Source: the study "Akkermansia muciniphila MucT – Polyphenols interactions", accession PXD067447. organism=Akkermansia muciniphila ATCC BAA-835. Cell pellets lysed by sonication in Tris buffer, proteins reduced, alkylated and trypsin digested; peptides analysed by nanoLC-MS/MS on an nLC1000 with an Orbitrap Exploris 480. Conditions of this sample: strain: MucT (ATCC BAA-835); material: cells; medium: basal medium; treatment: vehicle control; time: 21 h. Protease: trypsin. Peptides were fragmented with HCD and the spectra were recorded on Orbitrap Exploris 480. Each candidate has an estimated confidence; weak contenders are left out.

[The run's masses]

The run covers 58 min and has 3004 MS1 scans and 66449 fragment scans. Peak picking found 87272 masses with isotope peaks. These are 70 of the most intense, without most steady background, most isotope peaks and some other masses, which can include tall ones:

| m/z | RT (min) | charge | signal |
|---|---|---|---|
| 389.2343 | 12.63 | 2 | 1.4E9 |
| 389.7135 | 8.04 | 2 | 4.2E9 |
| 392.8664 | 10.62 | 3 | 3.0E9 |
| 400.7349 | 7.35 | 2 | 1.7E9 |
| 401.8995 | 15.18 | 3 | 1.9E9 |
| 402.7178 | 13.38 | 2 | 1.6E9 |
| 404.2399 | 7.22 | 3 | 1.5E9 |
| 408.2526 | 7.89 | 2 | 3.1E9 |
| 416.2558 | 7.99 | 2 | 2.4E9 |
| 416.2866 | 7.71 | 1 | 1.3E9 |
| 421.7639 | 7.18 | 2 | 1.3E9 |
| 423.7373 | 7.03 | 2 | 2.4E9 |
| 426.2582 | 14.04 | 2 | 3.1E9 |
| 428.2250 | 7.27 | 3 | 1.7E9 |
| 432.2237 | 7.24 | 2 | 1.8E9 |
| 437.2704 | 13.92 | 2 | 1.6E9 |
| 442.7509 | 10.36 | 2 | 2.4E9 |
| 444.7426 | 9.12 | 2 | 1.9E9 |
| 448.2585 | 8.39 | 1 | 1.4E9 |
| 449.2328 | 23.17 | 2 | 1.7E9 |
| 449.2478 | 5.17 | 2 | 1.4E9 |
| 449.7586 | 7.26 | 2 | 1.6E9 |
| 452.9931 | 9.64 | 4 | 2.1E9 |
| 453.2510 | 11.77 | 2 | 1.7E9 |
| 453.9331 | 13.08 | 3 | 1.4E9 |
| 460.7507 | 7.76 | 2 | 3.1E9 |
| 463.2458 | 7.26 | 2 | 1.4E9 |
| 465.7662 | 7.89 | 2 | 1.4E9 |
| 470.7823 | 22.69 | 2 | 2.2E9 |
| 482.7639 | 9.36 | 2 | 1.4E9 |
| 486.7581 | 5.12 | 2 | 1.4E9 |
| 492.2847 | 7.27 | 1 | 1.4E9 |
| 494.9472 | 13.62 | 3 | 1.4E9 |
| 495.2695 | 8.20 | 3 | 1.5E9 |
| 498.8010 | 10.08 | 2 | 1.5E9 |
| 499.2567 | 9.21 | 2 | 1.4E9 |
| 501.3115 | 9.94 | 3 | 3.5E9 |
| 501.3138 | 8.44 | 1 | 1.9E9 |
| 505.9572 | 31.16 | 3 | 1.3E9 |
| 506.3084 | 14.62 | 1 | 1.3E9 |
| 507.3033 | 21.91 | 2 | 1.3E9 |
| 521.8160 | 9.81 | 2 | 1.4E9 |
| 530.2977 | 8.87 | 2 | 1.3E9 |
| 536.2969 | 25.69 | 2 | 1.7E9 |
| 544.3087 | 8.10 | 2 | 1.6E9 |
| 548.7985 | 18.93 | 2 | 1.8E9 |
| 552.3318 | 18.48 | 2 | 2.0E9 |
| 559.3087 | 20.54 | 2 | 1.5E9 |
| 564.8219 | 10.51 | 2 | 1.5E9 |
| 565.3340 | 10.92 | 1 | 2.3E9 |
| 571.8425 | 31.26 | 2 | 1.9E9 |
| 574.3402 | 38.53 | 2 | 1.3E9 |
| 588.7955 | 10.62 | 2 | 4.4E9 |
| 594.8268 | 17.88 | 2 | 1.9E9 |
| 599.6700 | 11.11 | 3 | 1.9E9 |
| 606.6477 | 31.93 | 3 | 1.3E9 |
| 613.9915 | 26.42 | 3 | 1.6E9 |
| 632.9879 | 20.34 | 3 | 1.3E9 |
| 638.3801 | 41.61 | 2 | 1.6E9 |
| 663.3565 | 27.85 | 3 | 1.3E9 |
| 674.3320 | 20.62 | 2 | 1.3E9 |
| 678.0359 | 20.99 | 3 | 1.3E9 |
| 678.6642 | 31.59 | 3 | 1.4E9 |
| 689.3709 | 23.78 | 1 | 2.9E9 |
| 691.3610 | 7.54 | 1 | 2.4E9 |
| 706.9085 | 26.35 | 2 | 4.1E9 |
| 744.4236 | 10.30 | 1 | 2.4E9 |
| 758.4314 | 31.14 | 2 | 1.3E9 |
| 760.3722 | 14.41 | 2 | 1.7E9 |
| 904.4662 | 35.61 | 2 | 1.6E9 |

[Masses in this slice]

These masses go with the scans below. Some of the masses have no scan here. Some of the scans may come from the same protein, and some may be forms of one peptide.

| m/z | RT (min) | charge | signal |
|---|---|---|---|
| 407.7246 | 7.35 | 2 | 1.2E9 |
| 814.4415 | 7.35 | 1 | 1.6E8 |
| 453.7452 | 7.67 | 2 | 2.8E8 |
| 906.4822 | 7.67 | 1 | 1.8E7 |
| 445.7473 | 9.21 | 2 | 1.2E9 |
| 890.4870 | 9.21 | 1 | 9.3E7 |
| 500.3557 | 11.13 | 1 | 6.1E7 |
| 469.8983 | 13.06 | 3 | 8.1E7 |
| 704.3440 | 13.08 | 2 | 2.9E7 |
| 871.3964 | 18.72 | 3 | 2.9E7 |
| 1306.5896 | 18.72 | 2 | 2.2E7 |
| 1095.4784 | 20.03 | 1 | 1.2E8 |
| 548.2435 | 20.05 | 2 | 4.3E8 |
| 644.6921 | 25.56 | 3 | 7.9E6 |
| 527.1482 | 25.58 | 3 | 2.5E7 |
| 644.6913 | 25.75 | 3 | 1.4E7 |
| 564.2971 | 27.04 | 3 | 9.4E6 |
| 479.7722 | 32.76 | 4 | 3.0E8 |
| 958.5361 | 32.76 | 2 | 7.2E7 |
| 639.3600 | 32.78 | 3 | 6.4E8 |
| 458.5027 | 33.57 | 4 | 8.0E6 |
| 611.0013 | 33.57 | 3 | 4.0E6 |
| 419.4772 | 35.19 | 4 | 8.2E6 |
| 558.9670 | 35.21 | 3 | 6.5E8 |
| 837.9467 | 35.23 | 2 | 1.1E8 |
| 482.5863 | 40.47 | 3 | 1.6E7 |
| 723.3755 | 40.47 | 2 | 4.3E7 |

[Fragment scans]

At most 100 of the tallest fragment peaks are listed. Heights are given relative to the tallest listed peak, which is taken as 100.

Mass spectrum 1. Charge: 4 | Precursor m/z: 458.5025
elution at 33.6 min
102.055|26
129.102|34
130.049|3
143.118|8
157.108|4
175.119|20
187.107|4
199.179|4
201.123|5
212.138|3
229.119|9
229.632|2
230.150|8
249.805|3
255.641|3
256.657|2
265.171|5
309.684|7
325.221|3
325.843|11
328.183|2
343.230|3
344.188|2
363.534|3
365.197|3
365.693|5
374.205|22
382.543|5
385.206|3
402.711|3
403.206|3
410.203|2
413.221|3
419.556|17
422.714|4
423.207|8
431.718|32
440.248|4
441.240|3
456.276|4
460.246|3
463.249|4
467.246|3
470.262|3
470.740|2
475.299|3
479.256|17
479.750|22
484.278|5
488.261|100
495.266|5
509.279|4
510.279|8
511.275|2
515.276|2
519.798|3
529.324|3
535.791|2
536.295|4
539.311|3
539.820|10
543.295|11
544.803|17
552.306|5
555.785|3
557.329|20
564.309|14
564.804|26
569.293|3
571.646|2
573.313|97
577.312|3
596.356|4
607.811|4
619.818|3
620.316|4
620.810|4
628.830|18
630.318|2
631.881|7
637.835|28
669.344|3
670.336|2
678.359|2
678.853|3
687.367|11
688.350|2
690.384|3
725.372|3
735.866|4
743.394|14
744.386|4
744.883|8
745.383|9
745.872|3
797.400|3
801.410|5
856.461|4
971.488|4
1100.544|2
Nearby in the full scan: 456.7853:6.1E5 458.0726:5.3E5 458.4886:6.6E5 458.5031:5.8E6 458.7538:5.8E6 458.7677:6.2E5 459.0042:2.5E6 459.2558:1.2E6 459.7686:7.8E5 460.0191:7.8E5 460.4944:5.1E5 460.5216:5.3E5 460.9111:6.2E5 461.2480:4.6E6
Peak identities: 488.26: y7++, 573.31: y9++, 431.72: y6++, 637.84: y10++, 102.06: immonium E, 564.80: y9-NH3++, 374.21: y5++, 479.75: y7-NH3++, 175.12: y1, 557.33: b5, 628.83: y10-H2O++, 479.26: y7-H2O++, 544.80: y8++, 743.39: b7, 564.31: y9-H2O++, 687.37: y11++, 325.84: y7+++, 745.38: y12++ isotope, 229.12: int LD, 230.15: b2, 744.88: y12++, 423.21: y6-NH3++, 309.68: y4++, 365.69: y5-NH3++, 201.12: int LD-CO, 382.54: y9+++, 536.30: y8-NH3++, 422.71: y6-H2O++, 157.11: y1-H2O, 440.25: b4-H2O, 577.31: y14+++, 212.14: b2-H2O, 325.22: b3-H2O, 365.20: y5-H2O++, 678.85: y11-NH3++, 343.23: b3, 363.53: y8+++, 669.34: b6-NH3, 249.81: y5+++, 678.36: y11-H2O++, 229.63: b4++, 535.79: y8-H2O++
Proposed peptide: TKLDVEGILDEMRRR [99%]
Source protein: Small ribosomal subunit protein bS21 (rpsU, B2UNE2)

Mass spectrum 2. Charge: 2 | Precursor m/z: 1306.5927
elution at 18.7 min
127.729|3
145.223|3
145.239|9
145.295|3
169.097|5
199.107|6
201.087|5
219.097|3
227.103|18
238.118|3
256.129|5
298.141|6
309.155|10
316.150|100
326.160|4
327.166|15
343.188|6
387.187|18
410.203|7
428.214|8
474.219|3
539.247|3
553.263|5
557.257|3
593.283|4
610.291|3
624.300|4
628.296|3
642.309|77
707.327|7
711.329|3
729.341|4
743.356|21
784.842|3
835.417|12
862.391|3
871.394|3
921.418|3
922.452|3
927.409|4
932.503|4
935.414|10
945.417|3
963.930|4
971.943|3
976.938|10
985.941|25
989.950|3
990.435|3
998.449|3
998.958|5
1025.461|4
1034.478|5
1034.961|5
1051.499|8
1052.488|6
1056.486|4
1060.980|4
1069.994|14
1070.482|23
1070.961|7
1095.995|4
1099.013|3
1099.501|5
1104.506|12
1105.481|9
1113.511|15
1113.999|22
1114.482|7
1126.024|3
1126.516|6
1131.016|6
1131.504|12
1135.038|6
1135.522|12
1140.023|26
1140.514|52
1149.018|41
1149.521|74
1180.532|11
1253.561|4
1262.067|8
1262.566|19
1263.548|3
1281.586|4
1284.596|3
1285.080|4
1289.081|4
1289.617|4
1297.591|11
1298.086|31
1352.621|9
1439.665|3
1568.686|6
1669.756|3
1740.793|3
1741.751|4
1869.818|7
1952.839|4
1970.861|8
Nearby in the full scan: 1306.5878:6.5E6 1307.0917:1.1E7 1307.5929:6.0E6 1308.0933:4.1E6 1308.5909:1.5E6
Peak identities: 316.15: y3, 642.31: y7, 1149.52: b21++ isotope, 1140.51: b21-NH3++, 1149.02: b21++, 1298.09: prec-NH3++, 1140.02: b21-H2O++, 985.94: b17++, 743.36: y8, 1262.57: b23++ isotope, 227.10: int PE, 387.19: y4, 1113.51: b20++, 327.17: int PASA, 1069.99: b19++, 835.42: b6, 1104.51: b20-H2O++, 1297.59: prec-H2O++, 1180.53: b9, 935.41: b16++, 976.94: b17-H2O++, 1352.62: b11, 1970.86: b17, 1051.50: b8, 1262.07: b23++, 1869.82: b16, 707.33: b5, 1568.69: b13, 343.19: b2, 199.11: int TP, 298.14: y3-H2O, 1034.48: b18++, 256.13: int PAS, 553.26: int PASAPE, 201.09: y2-H2O, 169.10: int PA, 624.30: y7-H2O, 1281.59: b10, 1253.56: b23-NH3++, 593.28: b4, 326.16: b2-NH3, 1060.98: b19-H2O++, 1952.84: b17-H2O, 1025.46: b18-H2O++, 474.22: y5, 922.45: b7, 711.33: b12-H2O++, 1740.79: b15, 784.84: b13++, 1439.67: b12, 862.39: b15-NH3++, 219.10: y2, 1669.76: b14, 238.12: int PAS-H2O
Proposed peptide: WRYSNKSEETASETAETPASAPEA [99%]
Source protein: Small ribosomal subunit protein bS21 (rpsU, B2UNE2)

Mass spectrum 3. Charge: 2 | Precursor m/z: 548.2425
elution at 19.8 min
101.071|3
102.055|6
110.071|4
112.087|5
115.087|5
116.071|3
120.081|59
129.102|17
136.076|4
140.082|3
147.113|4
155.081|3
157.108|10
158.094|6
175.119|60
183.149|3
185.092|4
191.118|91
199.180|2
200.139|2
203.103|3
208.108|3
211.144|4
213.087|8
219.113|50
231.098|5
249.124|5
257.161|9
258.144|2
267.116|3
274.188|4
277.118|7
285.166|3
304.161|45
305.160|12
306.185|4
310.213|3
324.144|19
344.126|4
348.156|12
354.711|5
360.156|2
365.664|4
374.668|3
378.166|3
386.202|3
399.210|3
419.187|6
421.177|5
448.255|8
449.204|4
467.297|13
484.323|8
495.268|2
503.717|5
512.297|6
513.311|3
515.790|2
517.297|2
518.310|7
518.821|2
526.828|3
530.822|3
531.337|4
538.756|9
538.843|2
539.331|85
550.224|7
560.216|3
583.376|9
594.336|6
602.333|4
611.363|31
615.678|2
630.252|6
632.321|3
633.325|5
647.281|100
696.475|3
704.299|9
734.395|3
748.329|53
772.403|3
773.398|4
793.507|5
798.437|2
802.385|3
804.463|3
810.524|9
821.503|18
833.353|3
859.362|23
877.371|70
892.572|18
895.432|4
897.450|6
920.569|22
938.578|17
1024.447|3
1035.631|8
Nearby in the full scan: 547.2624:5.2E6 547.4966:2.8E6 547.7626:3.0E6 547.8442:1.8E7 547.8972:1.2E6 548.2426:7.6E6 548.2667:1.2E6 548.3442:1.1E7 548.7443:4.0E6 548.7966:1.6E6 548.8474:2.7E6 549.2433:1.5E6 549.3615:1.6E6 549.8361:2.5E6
Peak identities: 647.28: y5, 191.12: a2, 877.37: y7, 175.12: y1, 120.08: immonium F, 748.33: y6, 219.11: b2, 304.16: y2, 859.36: y7-H2O, 324.14: y5++, 348.16: b3, 157.11: y1-H2O, 213.09: int ET-H2O, 277.12: int FE, 550.22: y4, 419.19: y3, 630.25: y5-NH3, 102.06: immonium E, 158.09: y1-NH3, 231.10: int ET, 112.09: immonium R-NH3, 249.12: int FE-CO, 503.72: y8-H2O++, 449.20: b4, 344.13: int PMD, 365.66: y6-H2O++, 203.10: int ET-CO, 374.67: y6++, 378.17: int FET, 1024.45: y8, 360.16: int FET-H2O
Proposed peptide: AFETPMDER [99%]
Source protein: Small ribosomal subunit protein bS21 (rpsU, B2UNE2)
Further peaks fit a co-eluting peptide: RQNLVPLVR, 2+, precursor 547.84. Ions: 274.19: y2, 285.17: b2, 399.21: b3, 484.32: y4, 512.30: b4, 611.36: b5, 696.48: y6, 810.52: y7, 821.50: b7, 920.57: b8, 938.58: y8

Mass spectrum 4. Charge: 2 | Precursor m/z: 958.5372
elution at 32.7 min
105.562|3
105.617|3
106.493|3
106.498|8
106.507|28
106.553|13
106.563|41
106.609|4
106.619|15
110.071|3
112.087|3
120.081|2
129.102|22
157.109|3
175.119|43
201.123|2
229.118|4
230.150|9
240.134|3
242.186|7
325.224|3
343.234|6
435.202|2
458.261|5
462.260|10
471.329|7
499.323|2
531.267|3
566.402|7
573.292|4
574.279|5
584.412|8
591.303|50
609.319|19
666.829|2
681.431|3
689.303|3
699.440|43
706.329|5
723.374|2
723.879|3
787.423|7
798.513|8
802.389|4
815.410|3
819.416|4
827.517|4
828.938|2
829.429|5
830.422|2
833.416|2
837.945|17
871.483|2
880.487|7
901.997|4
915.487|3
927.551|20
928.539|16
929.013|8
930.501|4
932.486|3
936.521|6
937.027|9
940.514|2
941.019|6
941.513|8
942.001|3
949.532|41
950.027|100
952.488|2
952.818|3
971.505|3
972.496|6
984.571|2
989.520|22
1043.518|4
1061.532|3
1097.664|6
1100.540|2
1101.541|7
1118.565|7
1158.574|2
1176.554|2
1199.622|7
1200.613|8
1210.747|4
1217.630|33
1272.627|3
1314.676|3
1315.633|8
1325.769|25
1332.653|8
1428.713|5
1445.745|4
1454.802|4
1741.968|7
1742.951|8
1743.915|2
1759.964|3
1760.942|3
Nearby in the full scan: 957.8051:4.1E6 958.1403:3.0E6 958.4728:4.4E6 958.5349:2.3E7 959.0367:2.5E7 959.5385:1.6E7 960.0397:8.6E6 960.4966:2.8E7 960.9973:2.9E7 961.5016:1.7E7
Peak identities: 950.03: prec-NH3++, 591.30: y4, 699.44: b6, 175.12: y1, 949.53: prec-H2O++, 1217.63: y10, 1325.77: b12, 989.52: y8, 927.55: b8, 609.32: y10++, 837.95: y14++, 462.26: y3, 230.15: int KT, 798.51: b7, 1315.63: y11-NH3, 584.41: b5, 1332.65: y11, 1200.61: y10-NH3, 787.42: y13++, 1118.57: y9, 566.40: b5-H2O, 242.19: b2, 471.33: b4, 1199.62: y10-H2O, 1101.54: y9-NH3, 972.50: y8-NH3, 343.23: b3, 1097.66: b10, 829.43: y14-NH3++, 574.28: y4-NH3, 458.26: int TKLD, 706.33: y5, 1428.71: y12-NH3, 1445.75: y12, 902.00: y15++, 573.29: y4-H2O, 1454.80: b13, 819.42: y6, 229.12: int LD, 1210.75: b11, 802.39: y6-NH3, 681.43: b6-H2O, 689.30: y5-NH3, 971.51: y8-H2O, 157.11: y1-H2O, 112.09: immonium R-NH3, 325.22: b3-H2O, 723.88: y12++ isotope, 201.12: int LD-CO, 723.37: y12++, 984.57: b9, 666.83: y11++, 871.48: b15++, 828.94: y14-H2O++
Proposed peptide: LKTKLDVEGILDEMRR [99%]
Source protein: Small ribosomal subunit protein bS21 (rpsU, B2UNE2)

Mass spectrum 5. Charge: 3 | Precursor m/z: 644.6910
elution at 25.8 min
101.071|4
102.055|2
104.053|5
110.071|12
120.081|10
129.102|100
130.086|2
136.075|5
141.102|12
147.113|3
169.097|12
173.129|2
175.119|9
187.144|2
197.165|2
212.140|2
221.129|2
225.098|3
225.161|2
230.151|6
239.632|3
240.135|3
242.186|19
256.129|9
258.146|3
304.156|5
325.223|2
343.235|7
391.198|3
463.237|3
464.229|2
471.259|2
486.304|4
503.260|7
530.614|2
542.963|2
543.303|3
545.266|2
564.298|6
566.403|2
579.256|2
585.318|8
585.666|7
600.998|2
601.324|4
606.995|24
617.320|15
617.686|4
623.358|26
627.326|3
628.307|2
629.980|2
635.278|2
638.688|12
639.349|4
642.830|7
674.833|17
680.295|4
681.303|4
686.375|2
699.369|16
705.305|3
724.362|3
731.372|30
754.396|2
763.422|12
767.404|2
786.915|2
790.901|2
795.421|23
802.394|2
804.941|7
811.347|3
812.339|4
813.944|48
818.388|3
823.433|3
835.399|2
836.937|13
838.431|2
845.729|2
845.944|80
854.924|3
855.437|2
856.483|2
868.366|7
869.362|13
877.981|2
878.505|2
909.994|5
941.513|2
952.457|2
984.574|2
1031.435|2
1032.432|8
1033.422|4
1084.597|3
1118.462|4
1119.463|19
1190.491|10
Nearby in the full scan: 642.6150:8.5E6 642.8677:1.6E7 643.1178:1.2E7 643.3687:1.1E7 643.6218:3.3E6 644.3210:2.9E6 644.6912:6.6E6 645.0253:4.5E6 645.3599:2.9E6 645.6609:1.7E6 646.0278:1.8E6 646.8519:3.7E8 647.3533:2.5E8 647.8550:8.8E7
Relative to scan 4, this peptide measures about 15.99 Da heavier. Recurring here: scan 4's b2, b3, b9 and y1. Moved by the same mass, divided by the ion's charge: scan 4's y6 to 835.40, y10++ to 617.32, y11++ to 674.83, y12++ to 731.37, y13++ to 795.42.
Peak identities: 845.94: y14++, 813.94: y14-CH4SO++, 731.37: y12++, 623.36: prec-CH4SO+++, 607.00: y15+++, 795.42: y13++, 242.19: b2, 674.83: y11++, 617.32: y10++, 836.94: y14-H2O++, 763.42: y13-CH4SO++, 638.69: prec-H2O+++, 175.12: y1, 585.32: y10-CH4SO++, 503.26: y8++, 642.83: y11-CH4SO++, 343.24: b3, 564.30: y14+++, 104.05: immonium M, 304.16: y4++, 909.99: y15++, 818.39: y6-NH3, 239.63: y3++, 543.30: y4-CH4SO, 705.31: y5-NH3, 566.40: b5-H2O, 530.61: y13+++, 102.06: immonium E, 471.26: y8-CH4SO++, 325.22: b3-H2O, 835.40: y6, 941.51: y8-CH4SO, 225.16: b2-NH3, 786.92: y13-NH3++, 984.57: b9
Proposed peptide: LKTKLDVEGILDEM(+15.99)RR [99%]
Source protein: Small ribosomal subunit protein bS21 (rpsU, B2UNE2)

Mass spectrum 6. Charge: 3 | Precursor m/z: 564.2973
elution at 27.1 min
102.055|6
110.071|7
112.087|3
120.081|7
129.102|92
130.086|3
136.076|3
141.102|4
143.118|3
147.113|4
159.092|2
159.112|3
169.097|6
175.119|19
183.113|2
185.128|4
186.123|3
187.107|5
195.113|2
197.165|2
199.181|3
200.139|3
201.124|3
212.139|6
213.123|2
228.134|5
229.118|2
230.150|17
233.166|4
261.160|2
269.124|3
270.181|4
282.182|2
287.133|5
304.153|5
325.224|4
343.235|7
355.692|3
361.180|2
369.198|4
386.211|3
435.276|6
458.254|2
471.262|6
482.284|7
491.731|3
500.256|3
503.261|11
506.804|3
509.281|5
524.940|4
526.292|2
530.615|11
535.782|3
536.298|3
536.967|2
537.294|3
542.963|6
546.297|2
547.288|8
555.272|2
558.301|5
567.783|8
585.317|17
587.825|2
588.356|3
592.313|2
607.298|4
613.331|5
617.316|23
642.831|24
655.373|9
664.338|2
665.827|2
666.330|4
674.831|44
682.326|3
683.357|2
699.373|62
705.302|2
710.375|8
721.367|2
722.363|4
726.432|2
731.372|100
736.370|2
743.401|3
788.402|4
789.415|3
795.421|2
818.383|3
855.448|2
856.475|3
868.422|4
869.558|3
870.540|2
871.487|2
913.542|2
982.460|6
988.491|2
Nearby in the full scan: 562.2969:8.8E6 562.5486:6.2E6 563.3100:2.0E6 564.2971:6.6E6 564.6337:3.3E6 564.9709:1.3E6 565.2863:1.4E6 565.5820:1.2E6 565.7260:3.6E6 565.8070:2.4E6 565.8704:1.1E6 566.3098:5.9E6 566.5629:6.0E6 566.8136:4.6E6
Compared with scan 5, this peptide measures about 241.18 Da lighter. Recurring here: scan 5's y1, y4++, y8++, y10++, y11++, y12++, y13++ and y13+++.
Peak identities: 731.37: y12++, 699.37: y12-CH4SO++, 674.83: y11++, 642.83: y11-CH4SO++, 617.32: y10++, 175.12: y1, 230.15: b2, 585.32: y10-CH4SO++, 530.62: y13+++, 503.26: y8++, 567.78: y9++, 343.24: b3, 212.14: b2-H2O, 542.96: prec-CH4SO+++, 102.06: immonium E, 471.26: y8-CH4SO++, 304.15: y4++, 722.36: y12-H2O++, 325.22: b3-H2O, 607.30: y4, 535.78: y9-CH4SO++, 818.38: y6-NH3, 856.48: b8, 112.09: immonium R-NH3, 988.49: y8-NH3, 795.42: y13++, 665.83: y11-H2O++, 705.30: y5-NH3, 213.12: b2-NH3
Proposed peptide: TKLDVEGILDEM(+15.99)RR [99%]
Source protein: Small ribosomal subunit protein bS21 (rpsU, B2UNE2)

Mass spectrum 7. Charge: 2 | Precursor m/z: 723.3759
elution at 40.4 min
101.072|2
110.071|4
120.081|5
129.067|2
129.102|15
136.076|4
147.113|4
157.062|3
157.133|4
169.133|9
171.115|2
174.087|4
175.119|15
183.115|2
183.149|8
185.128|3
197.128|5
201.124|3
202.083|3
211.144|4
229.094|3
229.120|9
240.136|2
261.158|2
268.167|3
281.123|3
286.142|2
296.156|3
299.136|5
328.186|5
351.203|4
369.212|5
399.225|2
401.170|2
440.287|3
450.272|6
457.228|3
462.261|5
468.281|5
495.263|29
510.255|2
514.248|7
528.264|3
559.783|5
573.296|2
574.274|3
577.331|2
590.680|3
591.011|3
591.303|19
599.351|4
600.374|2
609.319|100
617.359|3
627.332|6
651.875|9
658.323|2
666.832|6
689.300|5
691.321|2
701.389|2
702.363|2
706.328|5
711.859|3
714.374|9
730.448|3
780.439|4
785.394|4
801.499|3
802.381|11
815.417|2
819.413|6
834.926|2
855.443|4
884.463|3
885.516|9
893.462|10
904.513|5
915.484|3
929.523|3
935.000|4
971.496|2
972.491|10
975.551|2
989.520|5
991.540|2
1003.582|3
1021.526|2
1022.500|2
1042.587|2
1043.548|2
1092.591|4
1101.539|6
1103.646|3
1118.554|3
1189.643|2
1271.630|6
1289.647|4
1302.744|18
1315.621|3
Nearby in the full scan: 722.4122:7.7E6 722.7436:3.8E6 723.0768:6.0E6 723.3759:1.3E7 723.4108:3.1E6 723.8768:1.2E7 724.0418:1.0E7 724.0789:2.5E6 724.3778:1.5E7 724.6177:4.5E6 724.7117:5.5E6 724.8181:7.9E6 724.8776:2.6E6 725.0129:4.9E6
Compared with scan 4, the neutral mass is about 470.32 Da lighter. The peaks in common include scan 4's y3, y4, y5, y6, y8, y9, y10++ and y11++. Shifted by that mass: scan 4's b6 to 229.12 (b2 here), b7 to 328.19 (b3 here), b8 to 457.23 (b4 here), b9 to 514.25 (b5 here), b10 to 627.33 (b6 here).
Peak identities: 609.32: y10++, 495.26: y8++, 591.30: y4, 175.12: y1, 802.38: y6-NH3, 972.49: y8-NH3, 714.37: prec-H2O++, 229.12: b2, 514.25: b5, 666.83: y11++, 627.33: b6, 1271.63: b11, 819.41: y6, 1101.54: y9-NH3, 462.26: y3, 706.33: y5, 328.19: b3, 989.52: y8, 689.30: y5-NH3, 559.78: y9++, 855.44: b8, 201.12: a2, 457.23: b4, 574.27: y4-NH3, 1118.55: y9, 1315.62: y11-NH3, 399.23: int VEGI, 658.32: y11-NH3++, 573.30: y4-H2O, 171.12: int GI, 286.14: int VEG
Proposed peptide: LDVEGILDEMRR [99%]
Source protein: Small ribosomal subunit protein bS21 (rpsU, B2UNE2)

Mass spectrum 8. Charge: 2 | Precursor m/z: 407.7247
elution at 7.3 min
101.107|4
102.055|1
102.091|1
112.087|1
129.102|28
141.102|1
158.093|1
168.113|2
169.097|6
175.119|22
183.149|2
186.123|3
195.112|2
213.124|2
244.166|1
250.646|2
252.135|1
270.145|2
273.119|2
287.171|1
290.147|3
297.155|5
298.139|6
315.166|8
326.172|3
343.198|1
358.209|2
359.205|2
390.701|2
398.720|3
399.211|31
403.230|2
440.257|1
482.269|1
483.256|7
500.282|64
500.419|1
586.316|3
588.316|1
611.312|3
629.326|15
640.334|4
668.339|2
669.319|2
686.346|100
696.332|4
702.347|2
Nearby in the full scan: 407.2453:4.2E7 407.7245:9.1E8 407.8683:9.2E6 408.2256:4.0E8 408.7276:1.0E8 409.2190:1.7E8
Peak identities: 686.35: y6, 500.28: y4, 399.21: prec-NH3++, 175.12: y1, 629.33: y5, 315.17: b3, 483.26: y4-NH3, 169.10: b2-NH3, 298.14: b3-NH3, 297.16: b3-H2O, 101.11: a1, 640.33: b6, 398.72: prec-H2O++, 186.12: b2, 290.15: y2, 611.31: y5-H2O, 326.17: int PID, 403.23: y3, 250.65: y4++, 273.12: y2-NH3, 668.34: y6-H2O, 669.32: y6-NH3, 168.11: b2-H2O, 287.17: a3, 158.09: y1-NH3, 482.27: y4-H2O, 102.06: immonium E, 112.09: immonium R-NH3
Proposed peptide: KGEPIDR [99%]
Source protein: Small ribosomal subunit protein bS21 (rpsU, B2UNE2)

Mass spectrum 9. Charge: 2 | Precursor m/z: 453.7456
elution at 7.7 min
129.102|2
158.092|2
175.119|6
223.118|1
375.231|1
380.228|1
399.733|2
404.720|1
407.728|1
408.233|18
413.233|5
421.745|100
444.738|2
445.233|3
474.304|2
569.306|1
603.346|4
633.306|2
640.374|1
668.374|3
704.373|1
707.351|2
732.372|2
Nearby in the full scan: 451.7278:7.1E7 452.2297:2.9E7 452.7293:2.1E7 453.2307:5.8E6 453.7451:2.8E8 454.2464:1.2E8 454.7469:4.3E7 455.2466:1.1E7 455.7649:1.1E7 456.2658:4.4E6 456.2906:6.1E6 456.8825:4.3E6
Peak identities: 421.75: prec-CH4SO++, 175.12: y1, 603.35: y5, 668.37: b6-CH4SO, 445.23: prec-NH3++, 474.30: y4, 732.37: b6, 633.31: b5, 444.74: prec-H2O++, 158.09: y1-NH3, 375.23: y3, 569.31: b5-CH4SO, 704.37: a6, 380.23: y6++
Proposed peptide: M(+15.99)REVTVR [99%]
Source protein: Small ribosomal subunit protein bS21 (rpsU, B2UNE2)

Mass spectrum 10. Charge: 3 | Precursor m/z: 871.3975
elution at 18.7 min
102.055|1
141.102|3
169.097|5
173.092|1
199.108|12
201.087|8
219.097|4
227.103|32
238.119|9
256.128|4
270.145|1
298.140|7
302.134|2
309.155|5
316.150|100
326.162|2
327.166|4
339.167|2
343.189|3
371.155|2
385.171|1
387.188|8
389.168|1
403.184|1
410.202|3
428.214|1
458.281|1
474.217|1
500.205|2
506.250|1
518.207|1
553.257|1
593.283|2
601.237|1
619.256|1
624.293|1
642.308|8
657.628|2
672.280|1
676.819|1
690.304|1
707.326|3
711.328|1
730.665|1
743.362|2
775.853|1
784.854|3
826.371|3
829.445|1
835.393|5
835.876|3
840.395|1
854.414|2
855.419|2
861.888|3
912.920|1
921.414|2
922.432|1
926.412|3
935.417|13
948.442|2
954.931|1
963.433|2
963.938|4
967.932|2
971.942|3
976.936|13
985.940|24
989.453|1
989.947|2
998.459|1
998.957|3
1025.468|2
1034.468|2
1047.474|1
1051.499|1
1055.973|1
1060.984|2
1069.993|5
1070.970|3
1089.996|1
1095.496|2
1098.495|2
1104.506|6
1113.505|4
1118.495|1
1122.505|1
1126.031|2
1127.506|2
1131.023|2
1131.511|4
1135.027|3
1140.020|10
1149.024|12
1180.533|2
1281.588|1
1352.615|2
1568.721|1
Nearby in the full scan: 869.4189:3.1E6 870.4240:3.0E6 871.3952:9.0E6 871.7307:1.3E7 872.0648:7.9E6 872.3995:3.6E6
The same neutral mass as scan 2, at another charge and at about the same time. Recurring here: that scan's b20++, b21++, y2, y3, y4, y5, y7 and y8.
Peak identities: 316.15: y3, 227.10: int PE, 985.94: b17++, 935.42: b16++, 976.94: b17-H2O++, 199.11: int TP, 1149.02: b21++, 1140.02: b21-H2O++, 238.12: int PAS-H2O, 642.31: y7, 387.19: y4, 201.09: y2-H2O, 298.14: y3-H2O, 1104.51: b20-H2O++, 169.10: int PA, 1069.99: b19++, 1113.51: b20++, 219.10: y2, 256.13: int PAS, 327.17: int PASA, 343.19: b2, 707.33: b5, 861.89: b15-H2O++, 926.41: b16-H2O++, 826.37: b14-H2O++, 784.85: b13++, 141.10: int PA-CO, 1034.47: b18++, 302.13: int ETA, 1025.47: b18-H2O++, 1180.53: b9, 1352.62: b11, 743.36: y8, 593.28: b4, 326.16: b2-NH3, 1060.98: b19-H2O++, 690.30: b5-NH3, 270.15: int TPA, 1281.59: b10, 676.82: b11++, 403.18: int TAET, 1051.50: b8, 711.33: b12-H2O++, 775.85: b13-H2O++, 385.17: int SAPE, 1568.72: b13, 173.09: int TA, 474.22: y5, 506.25: b3, 624.29: y7-H2O, 389.17: int ETAS, 102.06: immonium E
Proposed peptide: WRYSNKSEETASETAETPASAPEA [99%]
Source protein: Small ribosomal subunit protein bS21 (rpsU, B2UNE2)

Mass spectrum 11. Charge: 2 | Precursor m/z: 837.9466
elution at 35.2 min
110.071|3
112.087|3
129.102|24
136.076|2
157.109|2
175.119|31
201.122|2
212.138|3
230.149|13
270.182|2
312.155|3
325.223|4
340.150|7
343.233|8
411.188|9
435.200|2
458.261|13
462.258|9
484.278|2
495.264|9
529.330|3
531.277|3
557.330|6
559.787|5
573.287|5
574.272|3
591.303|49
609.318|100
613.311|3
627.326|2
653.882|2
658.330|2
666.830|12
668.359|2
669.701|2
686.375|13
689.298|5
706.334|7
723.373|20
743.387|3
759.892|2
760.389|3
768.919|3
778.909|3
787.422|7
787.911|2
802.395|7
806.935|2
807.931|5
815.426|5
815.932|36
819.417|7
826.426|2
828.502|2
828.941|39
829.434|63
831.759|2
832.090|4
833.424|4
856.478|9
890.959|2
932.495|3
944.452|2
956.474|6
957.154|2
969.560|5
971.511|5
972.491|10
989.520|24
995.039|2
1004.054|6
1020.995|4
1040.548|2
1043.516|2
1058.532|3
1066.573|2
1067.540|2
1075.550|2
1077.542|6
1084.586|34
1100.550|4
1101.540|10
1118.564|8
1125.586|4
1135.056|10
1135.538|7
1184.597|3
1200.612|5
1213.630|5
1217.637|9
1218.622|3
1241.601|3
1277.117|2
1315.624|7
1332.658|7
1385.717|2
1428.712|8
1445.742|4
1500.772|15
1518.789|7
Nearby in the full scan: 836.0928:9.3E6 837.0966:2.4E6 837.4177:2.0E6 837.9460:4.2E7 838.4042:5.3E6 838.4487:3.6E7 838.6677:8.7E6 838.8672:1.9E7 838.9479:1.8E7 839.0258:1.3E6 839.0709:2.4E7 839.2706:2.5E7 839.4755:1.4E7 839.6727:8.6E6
Compared with scan 6, the neutral mass is about 15.99 Da lighter. Shared peaks include that scan's b2, b3, b8 and y1. Moved by the same mass, divided by the ion's charge: that scan's y4 to 591.30, y8++ to 495.26, y9++ to 559.79, y10++ to 609.32, y11++ to 666.83.
Peak identities: 609.32: y10++, 829.43: prec-NH3++, 591.30: y4, 828.94: prec-H2O++, 1084.59: b10, 175.12: y1, 989.52: y8, 723.37: y12++, 1500.77: b13, 458.26: b4, 230.15: b2, 686.38: b6, 666.83: y11++, 972.49: y8-NH3, 1101.54: y9-NH3, 856.48: b8, 495.26: y8++, 462.26: y3, 1217.64: y10, 343.23: b3, 1118.56: y9, 1428.71: y12-NH3, 819.42: y6, 706.33: y5, 787.42: y13++, 1315.62: y11-NH3, 802.40: y6-NH3, 1332.66: y11, 557.33: b5, 1200.61: y10-NH3, 1213.63: b11, 559.79: y9++, 573.29: y4-H2O, 971.51: y8-H2O, 689.30: y5-NH3, 969.56: b9, 1445.74: y12, 1100.55: y9-H2O, 325.22: b3-H2O, 743.39: b7, 112.09: immonium R-NH3, 778.91: y13-NH3++, 574.27: y4-NH3, 932.50: y7, 212.14: b2-H2O, 1066.57: b10-H2O, 668.36: b6-H2O, 157.11: y1-H2O
Proposed peptide: TKLDVEGILDEMRR [99%]
Source protein: Small ribosomal subunit protein bS21 (rpsU, B2UNE2)

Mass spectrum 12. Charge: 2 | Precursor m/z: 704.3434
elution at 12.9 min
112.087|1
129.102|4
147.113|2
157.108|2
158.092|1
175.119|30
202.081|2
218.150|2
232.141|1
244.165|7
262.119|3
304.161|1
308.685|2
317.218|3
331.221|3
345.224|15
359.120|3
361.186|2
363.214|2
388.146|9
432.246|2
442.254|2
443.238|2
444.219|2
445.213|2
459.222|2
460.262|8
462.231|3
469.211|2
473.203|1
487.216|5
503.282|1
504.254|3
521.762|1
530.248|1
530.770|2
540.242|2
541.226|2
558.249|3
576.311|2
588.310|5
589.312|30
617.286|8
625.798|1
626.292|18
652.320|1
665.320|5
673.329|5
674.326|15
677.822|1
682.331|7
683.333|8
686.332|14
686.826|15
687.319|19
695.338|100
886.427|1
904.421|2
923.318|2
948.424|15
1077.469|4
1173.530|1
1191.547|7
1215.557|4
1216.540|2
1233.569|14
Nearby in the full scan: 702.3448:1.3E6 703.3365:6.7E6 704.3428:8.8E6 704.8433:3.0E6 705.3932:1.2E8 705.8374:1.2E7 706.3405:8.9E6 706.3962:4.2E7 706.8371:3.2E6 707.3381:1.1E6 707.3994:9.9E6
Peak identities: 695.34: prec-H2O++, 175.12: y1, 626.29: y10++, 948.42: b8, 1233.57: b10, 460.26: y3, 617.29: b10++, 1077.47: b9, 1215.56: b10-H2O, 504.25: b4, 331.22: y2, 157.11: y1-H2O, 1216.54: b10-NH3, 442.25: y3-H2O, 443.24: y3-NH3, 904.42: y7, 112.09: immonium R-NH3, 886.43: y7-H2O, 158.09: y1-NH3
Proposed peptide: RAFETPMDERR [99%]
Source protein: Small ribosomal subunit protein bS21 (rpsU, B2UNE2)

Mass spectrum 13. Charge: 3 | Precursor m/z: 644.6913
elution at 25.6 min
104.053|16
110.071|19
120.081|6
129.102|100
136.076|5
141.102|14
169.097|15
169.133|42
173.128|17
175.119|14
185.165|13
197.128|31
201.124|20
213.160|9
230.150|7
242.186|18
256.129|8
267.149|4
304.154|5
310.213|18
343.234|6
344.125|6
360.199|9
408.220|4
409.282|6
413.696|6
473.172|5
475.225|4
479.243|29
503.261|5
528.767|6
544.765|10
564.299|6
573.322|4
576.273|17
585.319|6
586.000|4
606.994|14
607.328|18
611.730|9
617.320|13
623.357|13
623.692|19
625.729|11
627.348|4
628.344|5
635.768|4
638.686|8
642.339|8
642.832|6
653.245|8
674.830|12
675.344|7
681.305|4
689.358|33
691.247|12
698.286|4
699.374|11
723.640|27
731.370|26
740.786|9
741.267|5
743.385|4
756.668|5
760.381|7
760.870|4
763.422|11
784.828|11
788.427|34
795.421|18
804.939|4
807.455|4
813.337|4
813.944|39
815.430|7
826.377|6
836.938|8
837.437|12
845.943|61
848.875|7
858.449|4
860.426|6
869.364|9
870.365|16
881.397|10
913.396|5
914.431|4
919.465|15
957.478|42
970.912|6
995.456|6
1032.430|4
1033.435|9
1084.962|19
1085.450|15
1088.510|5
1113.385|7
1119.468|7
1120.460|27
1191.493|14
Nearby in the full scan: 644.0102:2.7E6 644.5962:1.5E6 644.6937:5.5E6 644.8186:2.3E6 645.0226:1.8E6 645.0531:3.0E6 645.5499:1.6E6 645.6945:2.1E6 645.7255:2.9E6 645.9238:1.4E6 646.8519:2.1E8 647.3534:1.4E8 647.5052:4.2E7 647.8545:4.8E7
The same precursor as scan 5 and at about the same time. The peaks in common include scan 5's y8++, y10++, y11++, y12++, y13++, y14++, y14+++ and y15+++.
Peak identities: 845.94: y14++, 813.94: y14-CH4SO++, 731.37: y12++, 623.69: prec-CH4SO+++ isotope, 795.42: y13++, 607.33: y15+++ isotope, 242.19: b2, 104.05: immonium M, 175.12: y1, 606.99: y15+++, 623.36: prec-CH4SO+++, 617.32: y10++, 837.44: y14-NH3++, 674.83: y11++, 763.42: y13-CH4SO++, 699.37: y12-CH4SO++, 638.69: prec-H2O+++, 836.94: y14-H2O++, 343.23: b3, 642.83: y11-CH4SO++, 564.30: y14+++, 585.32: y10-CH4SO++, 304.15: y4++, 503.26: y8++
Proposed peptide: LKTKLDVEGILDEM(+15.99)RR [99%]
Source protein: Small ribosomal subunit protein bS21 (rpsU, B2UNE2)

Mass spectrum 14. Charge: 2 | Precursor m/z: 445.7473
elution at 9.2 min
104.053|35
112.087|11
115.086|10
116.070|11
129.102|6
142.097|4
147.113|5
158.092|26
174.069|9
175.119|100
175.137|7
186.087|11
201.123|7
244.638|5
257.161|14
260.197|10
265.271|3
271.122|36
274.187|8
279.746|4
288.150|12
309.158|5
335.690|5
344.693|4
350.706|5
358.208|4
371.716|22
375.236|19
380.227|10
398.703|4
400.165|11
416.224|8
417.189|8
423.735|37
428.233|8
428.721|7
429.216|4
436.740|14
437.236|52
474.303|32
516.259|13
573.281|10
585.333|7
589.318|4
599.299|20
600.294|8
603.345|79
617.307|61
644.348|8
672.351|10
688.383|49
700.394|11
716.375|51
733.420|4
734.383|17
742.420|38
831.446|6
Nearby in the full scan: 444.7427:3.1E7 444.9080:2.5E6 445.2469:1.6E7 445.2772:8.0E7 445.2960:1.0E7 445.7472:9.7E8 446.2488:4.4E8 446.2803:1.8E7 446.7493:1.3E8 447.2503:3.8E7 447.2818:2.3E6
Compared with scan 9, this peptide measures about 16.00 Da lighter. The peaks in common include scan 9's y1, y3, y4, y5 and y6++. Moved by the same mass: that scan's b5 to 617.31, b6 to 716.38.
Peak identities: 175.12: y1, 603.35: y5, 617.31: b5, 437.24: prec-NH3++, 716.38: b6, 688.38: a6, 742.42: y6-NH3, 271.12: b2-NH3, 104.05: immonium M, 474.30: y4, 158.09: y1-NH3, 371.72: y6-NH3++, 599.30: b5-H2O, 375.24: y3, 436.74: prec-H2O++, 257.16: y2-NH3, 516.26: b4, 288.15: b2, 400.17: b3-NH3, 112.09: immonium R-NH3, 380.23: y6++, 417.19: b3, 274.19: y2, 585.33: y5-H2O, 201.12: int VT, 309.16: b5++, 358.21: y3-NH3
Proposed peptide: MREVTVR [99%]
Source protein: Small ribosomal subunit protein bS21 (rpsU, B2UNE2)

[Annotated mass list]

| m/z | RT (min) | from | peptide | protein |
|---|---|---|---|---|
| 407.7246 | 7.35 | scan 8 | KGEPIDR | rpsU |
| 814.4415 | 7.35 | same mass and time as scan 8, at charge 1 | KGEPIDR | rpsU |
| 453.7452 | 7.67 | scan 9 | M(+15.99)REVTVR | rpsU |
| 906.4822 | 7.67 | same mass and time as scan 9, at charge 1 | M(+15.99)REVTVR | rpsU |
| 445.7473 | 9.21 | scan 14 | MREVTVR | rpsU |
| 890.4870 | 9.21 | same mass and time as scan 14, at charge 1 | MREVTVR | rpsU |
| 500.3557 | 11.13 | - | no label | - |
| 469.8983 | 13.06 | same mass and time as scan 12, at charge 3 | RAFETPMDERR | rpsU |
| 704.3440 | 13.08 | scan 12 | RAFETPMDERR | rpsU |
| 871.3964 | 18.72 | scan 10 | WRYSNKSEETASETAETPASAPEA | rpsU |
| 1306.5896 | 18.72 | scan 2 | WRYSNKSEETASETAETPASAPEA | rpsU |
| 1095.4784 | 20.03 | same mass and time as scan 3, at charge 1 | AFETPMDER | rpsU |
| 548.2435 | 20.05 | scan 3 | AFETPMDER | rpsU |
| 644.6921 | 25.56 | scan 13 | LKTKLDVEGILDEM(+15.99)RR | rpsU |
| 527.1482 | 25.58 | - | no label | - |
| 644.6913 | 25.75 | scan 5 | LKTKLDVEGILDEM(+15.99)RR | rpsU |
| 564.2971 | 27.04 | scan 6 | TKLDVEGILDEM(+15.99)RR | rpsU |
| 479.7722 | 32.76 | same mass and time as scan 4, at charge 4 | LKTKLDVEGILDEMRR | rpsU |
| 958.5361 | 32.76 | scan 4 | LKTKLDVEGILDEMRR | rpsU |
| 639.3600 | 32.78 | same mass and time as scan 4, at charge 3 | LKTKLDVEGILDEMRR | rpsU |
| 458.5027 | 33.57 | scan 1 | TKLDVEGILDEMRRR | rpsU |
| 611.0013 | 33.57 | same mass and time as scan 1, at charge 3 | TKLDVEGILDEMRRR | rpsU |
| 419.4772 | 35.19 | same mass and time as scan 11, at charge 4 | TKLDVEGILDEMRR | rpsU |
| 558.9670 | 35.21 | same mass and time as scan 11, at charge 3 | TKLDVEGILDEMRR | rpsU |
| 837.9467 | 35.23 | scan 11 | TKLDVEGILDEMRR | rpsU |
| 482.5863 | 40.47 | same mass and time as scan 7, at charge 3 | LDVEGILDEMRR | rpsU |
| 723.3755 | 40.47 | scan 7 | LDVEGILDEMRR | rpsU |

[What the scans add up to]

- Scans 1, 2, 3, 4, 5, 6, 7, 8, 9, 10, 11, 12, 13 and 14: 9 peptides of Small ribosomal subunit protein bS21 (rpsU, B2UNE2). These scans cover residues 1-14, 19-46 and 60-83 of its 83 residues.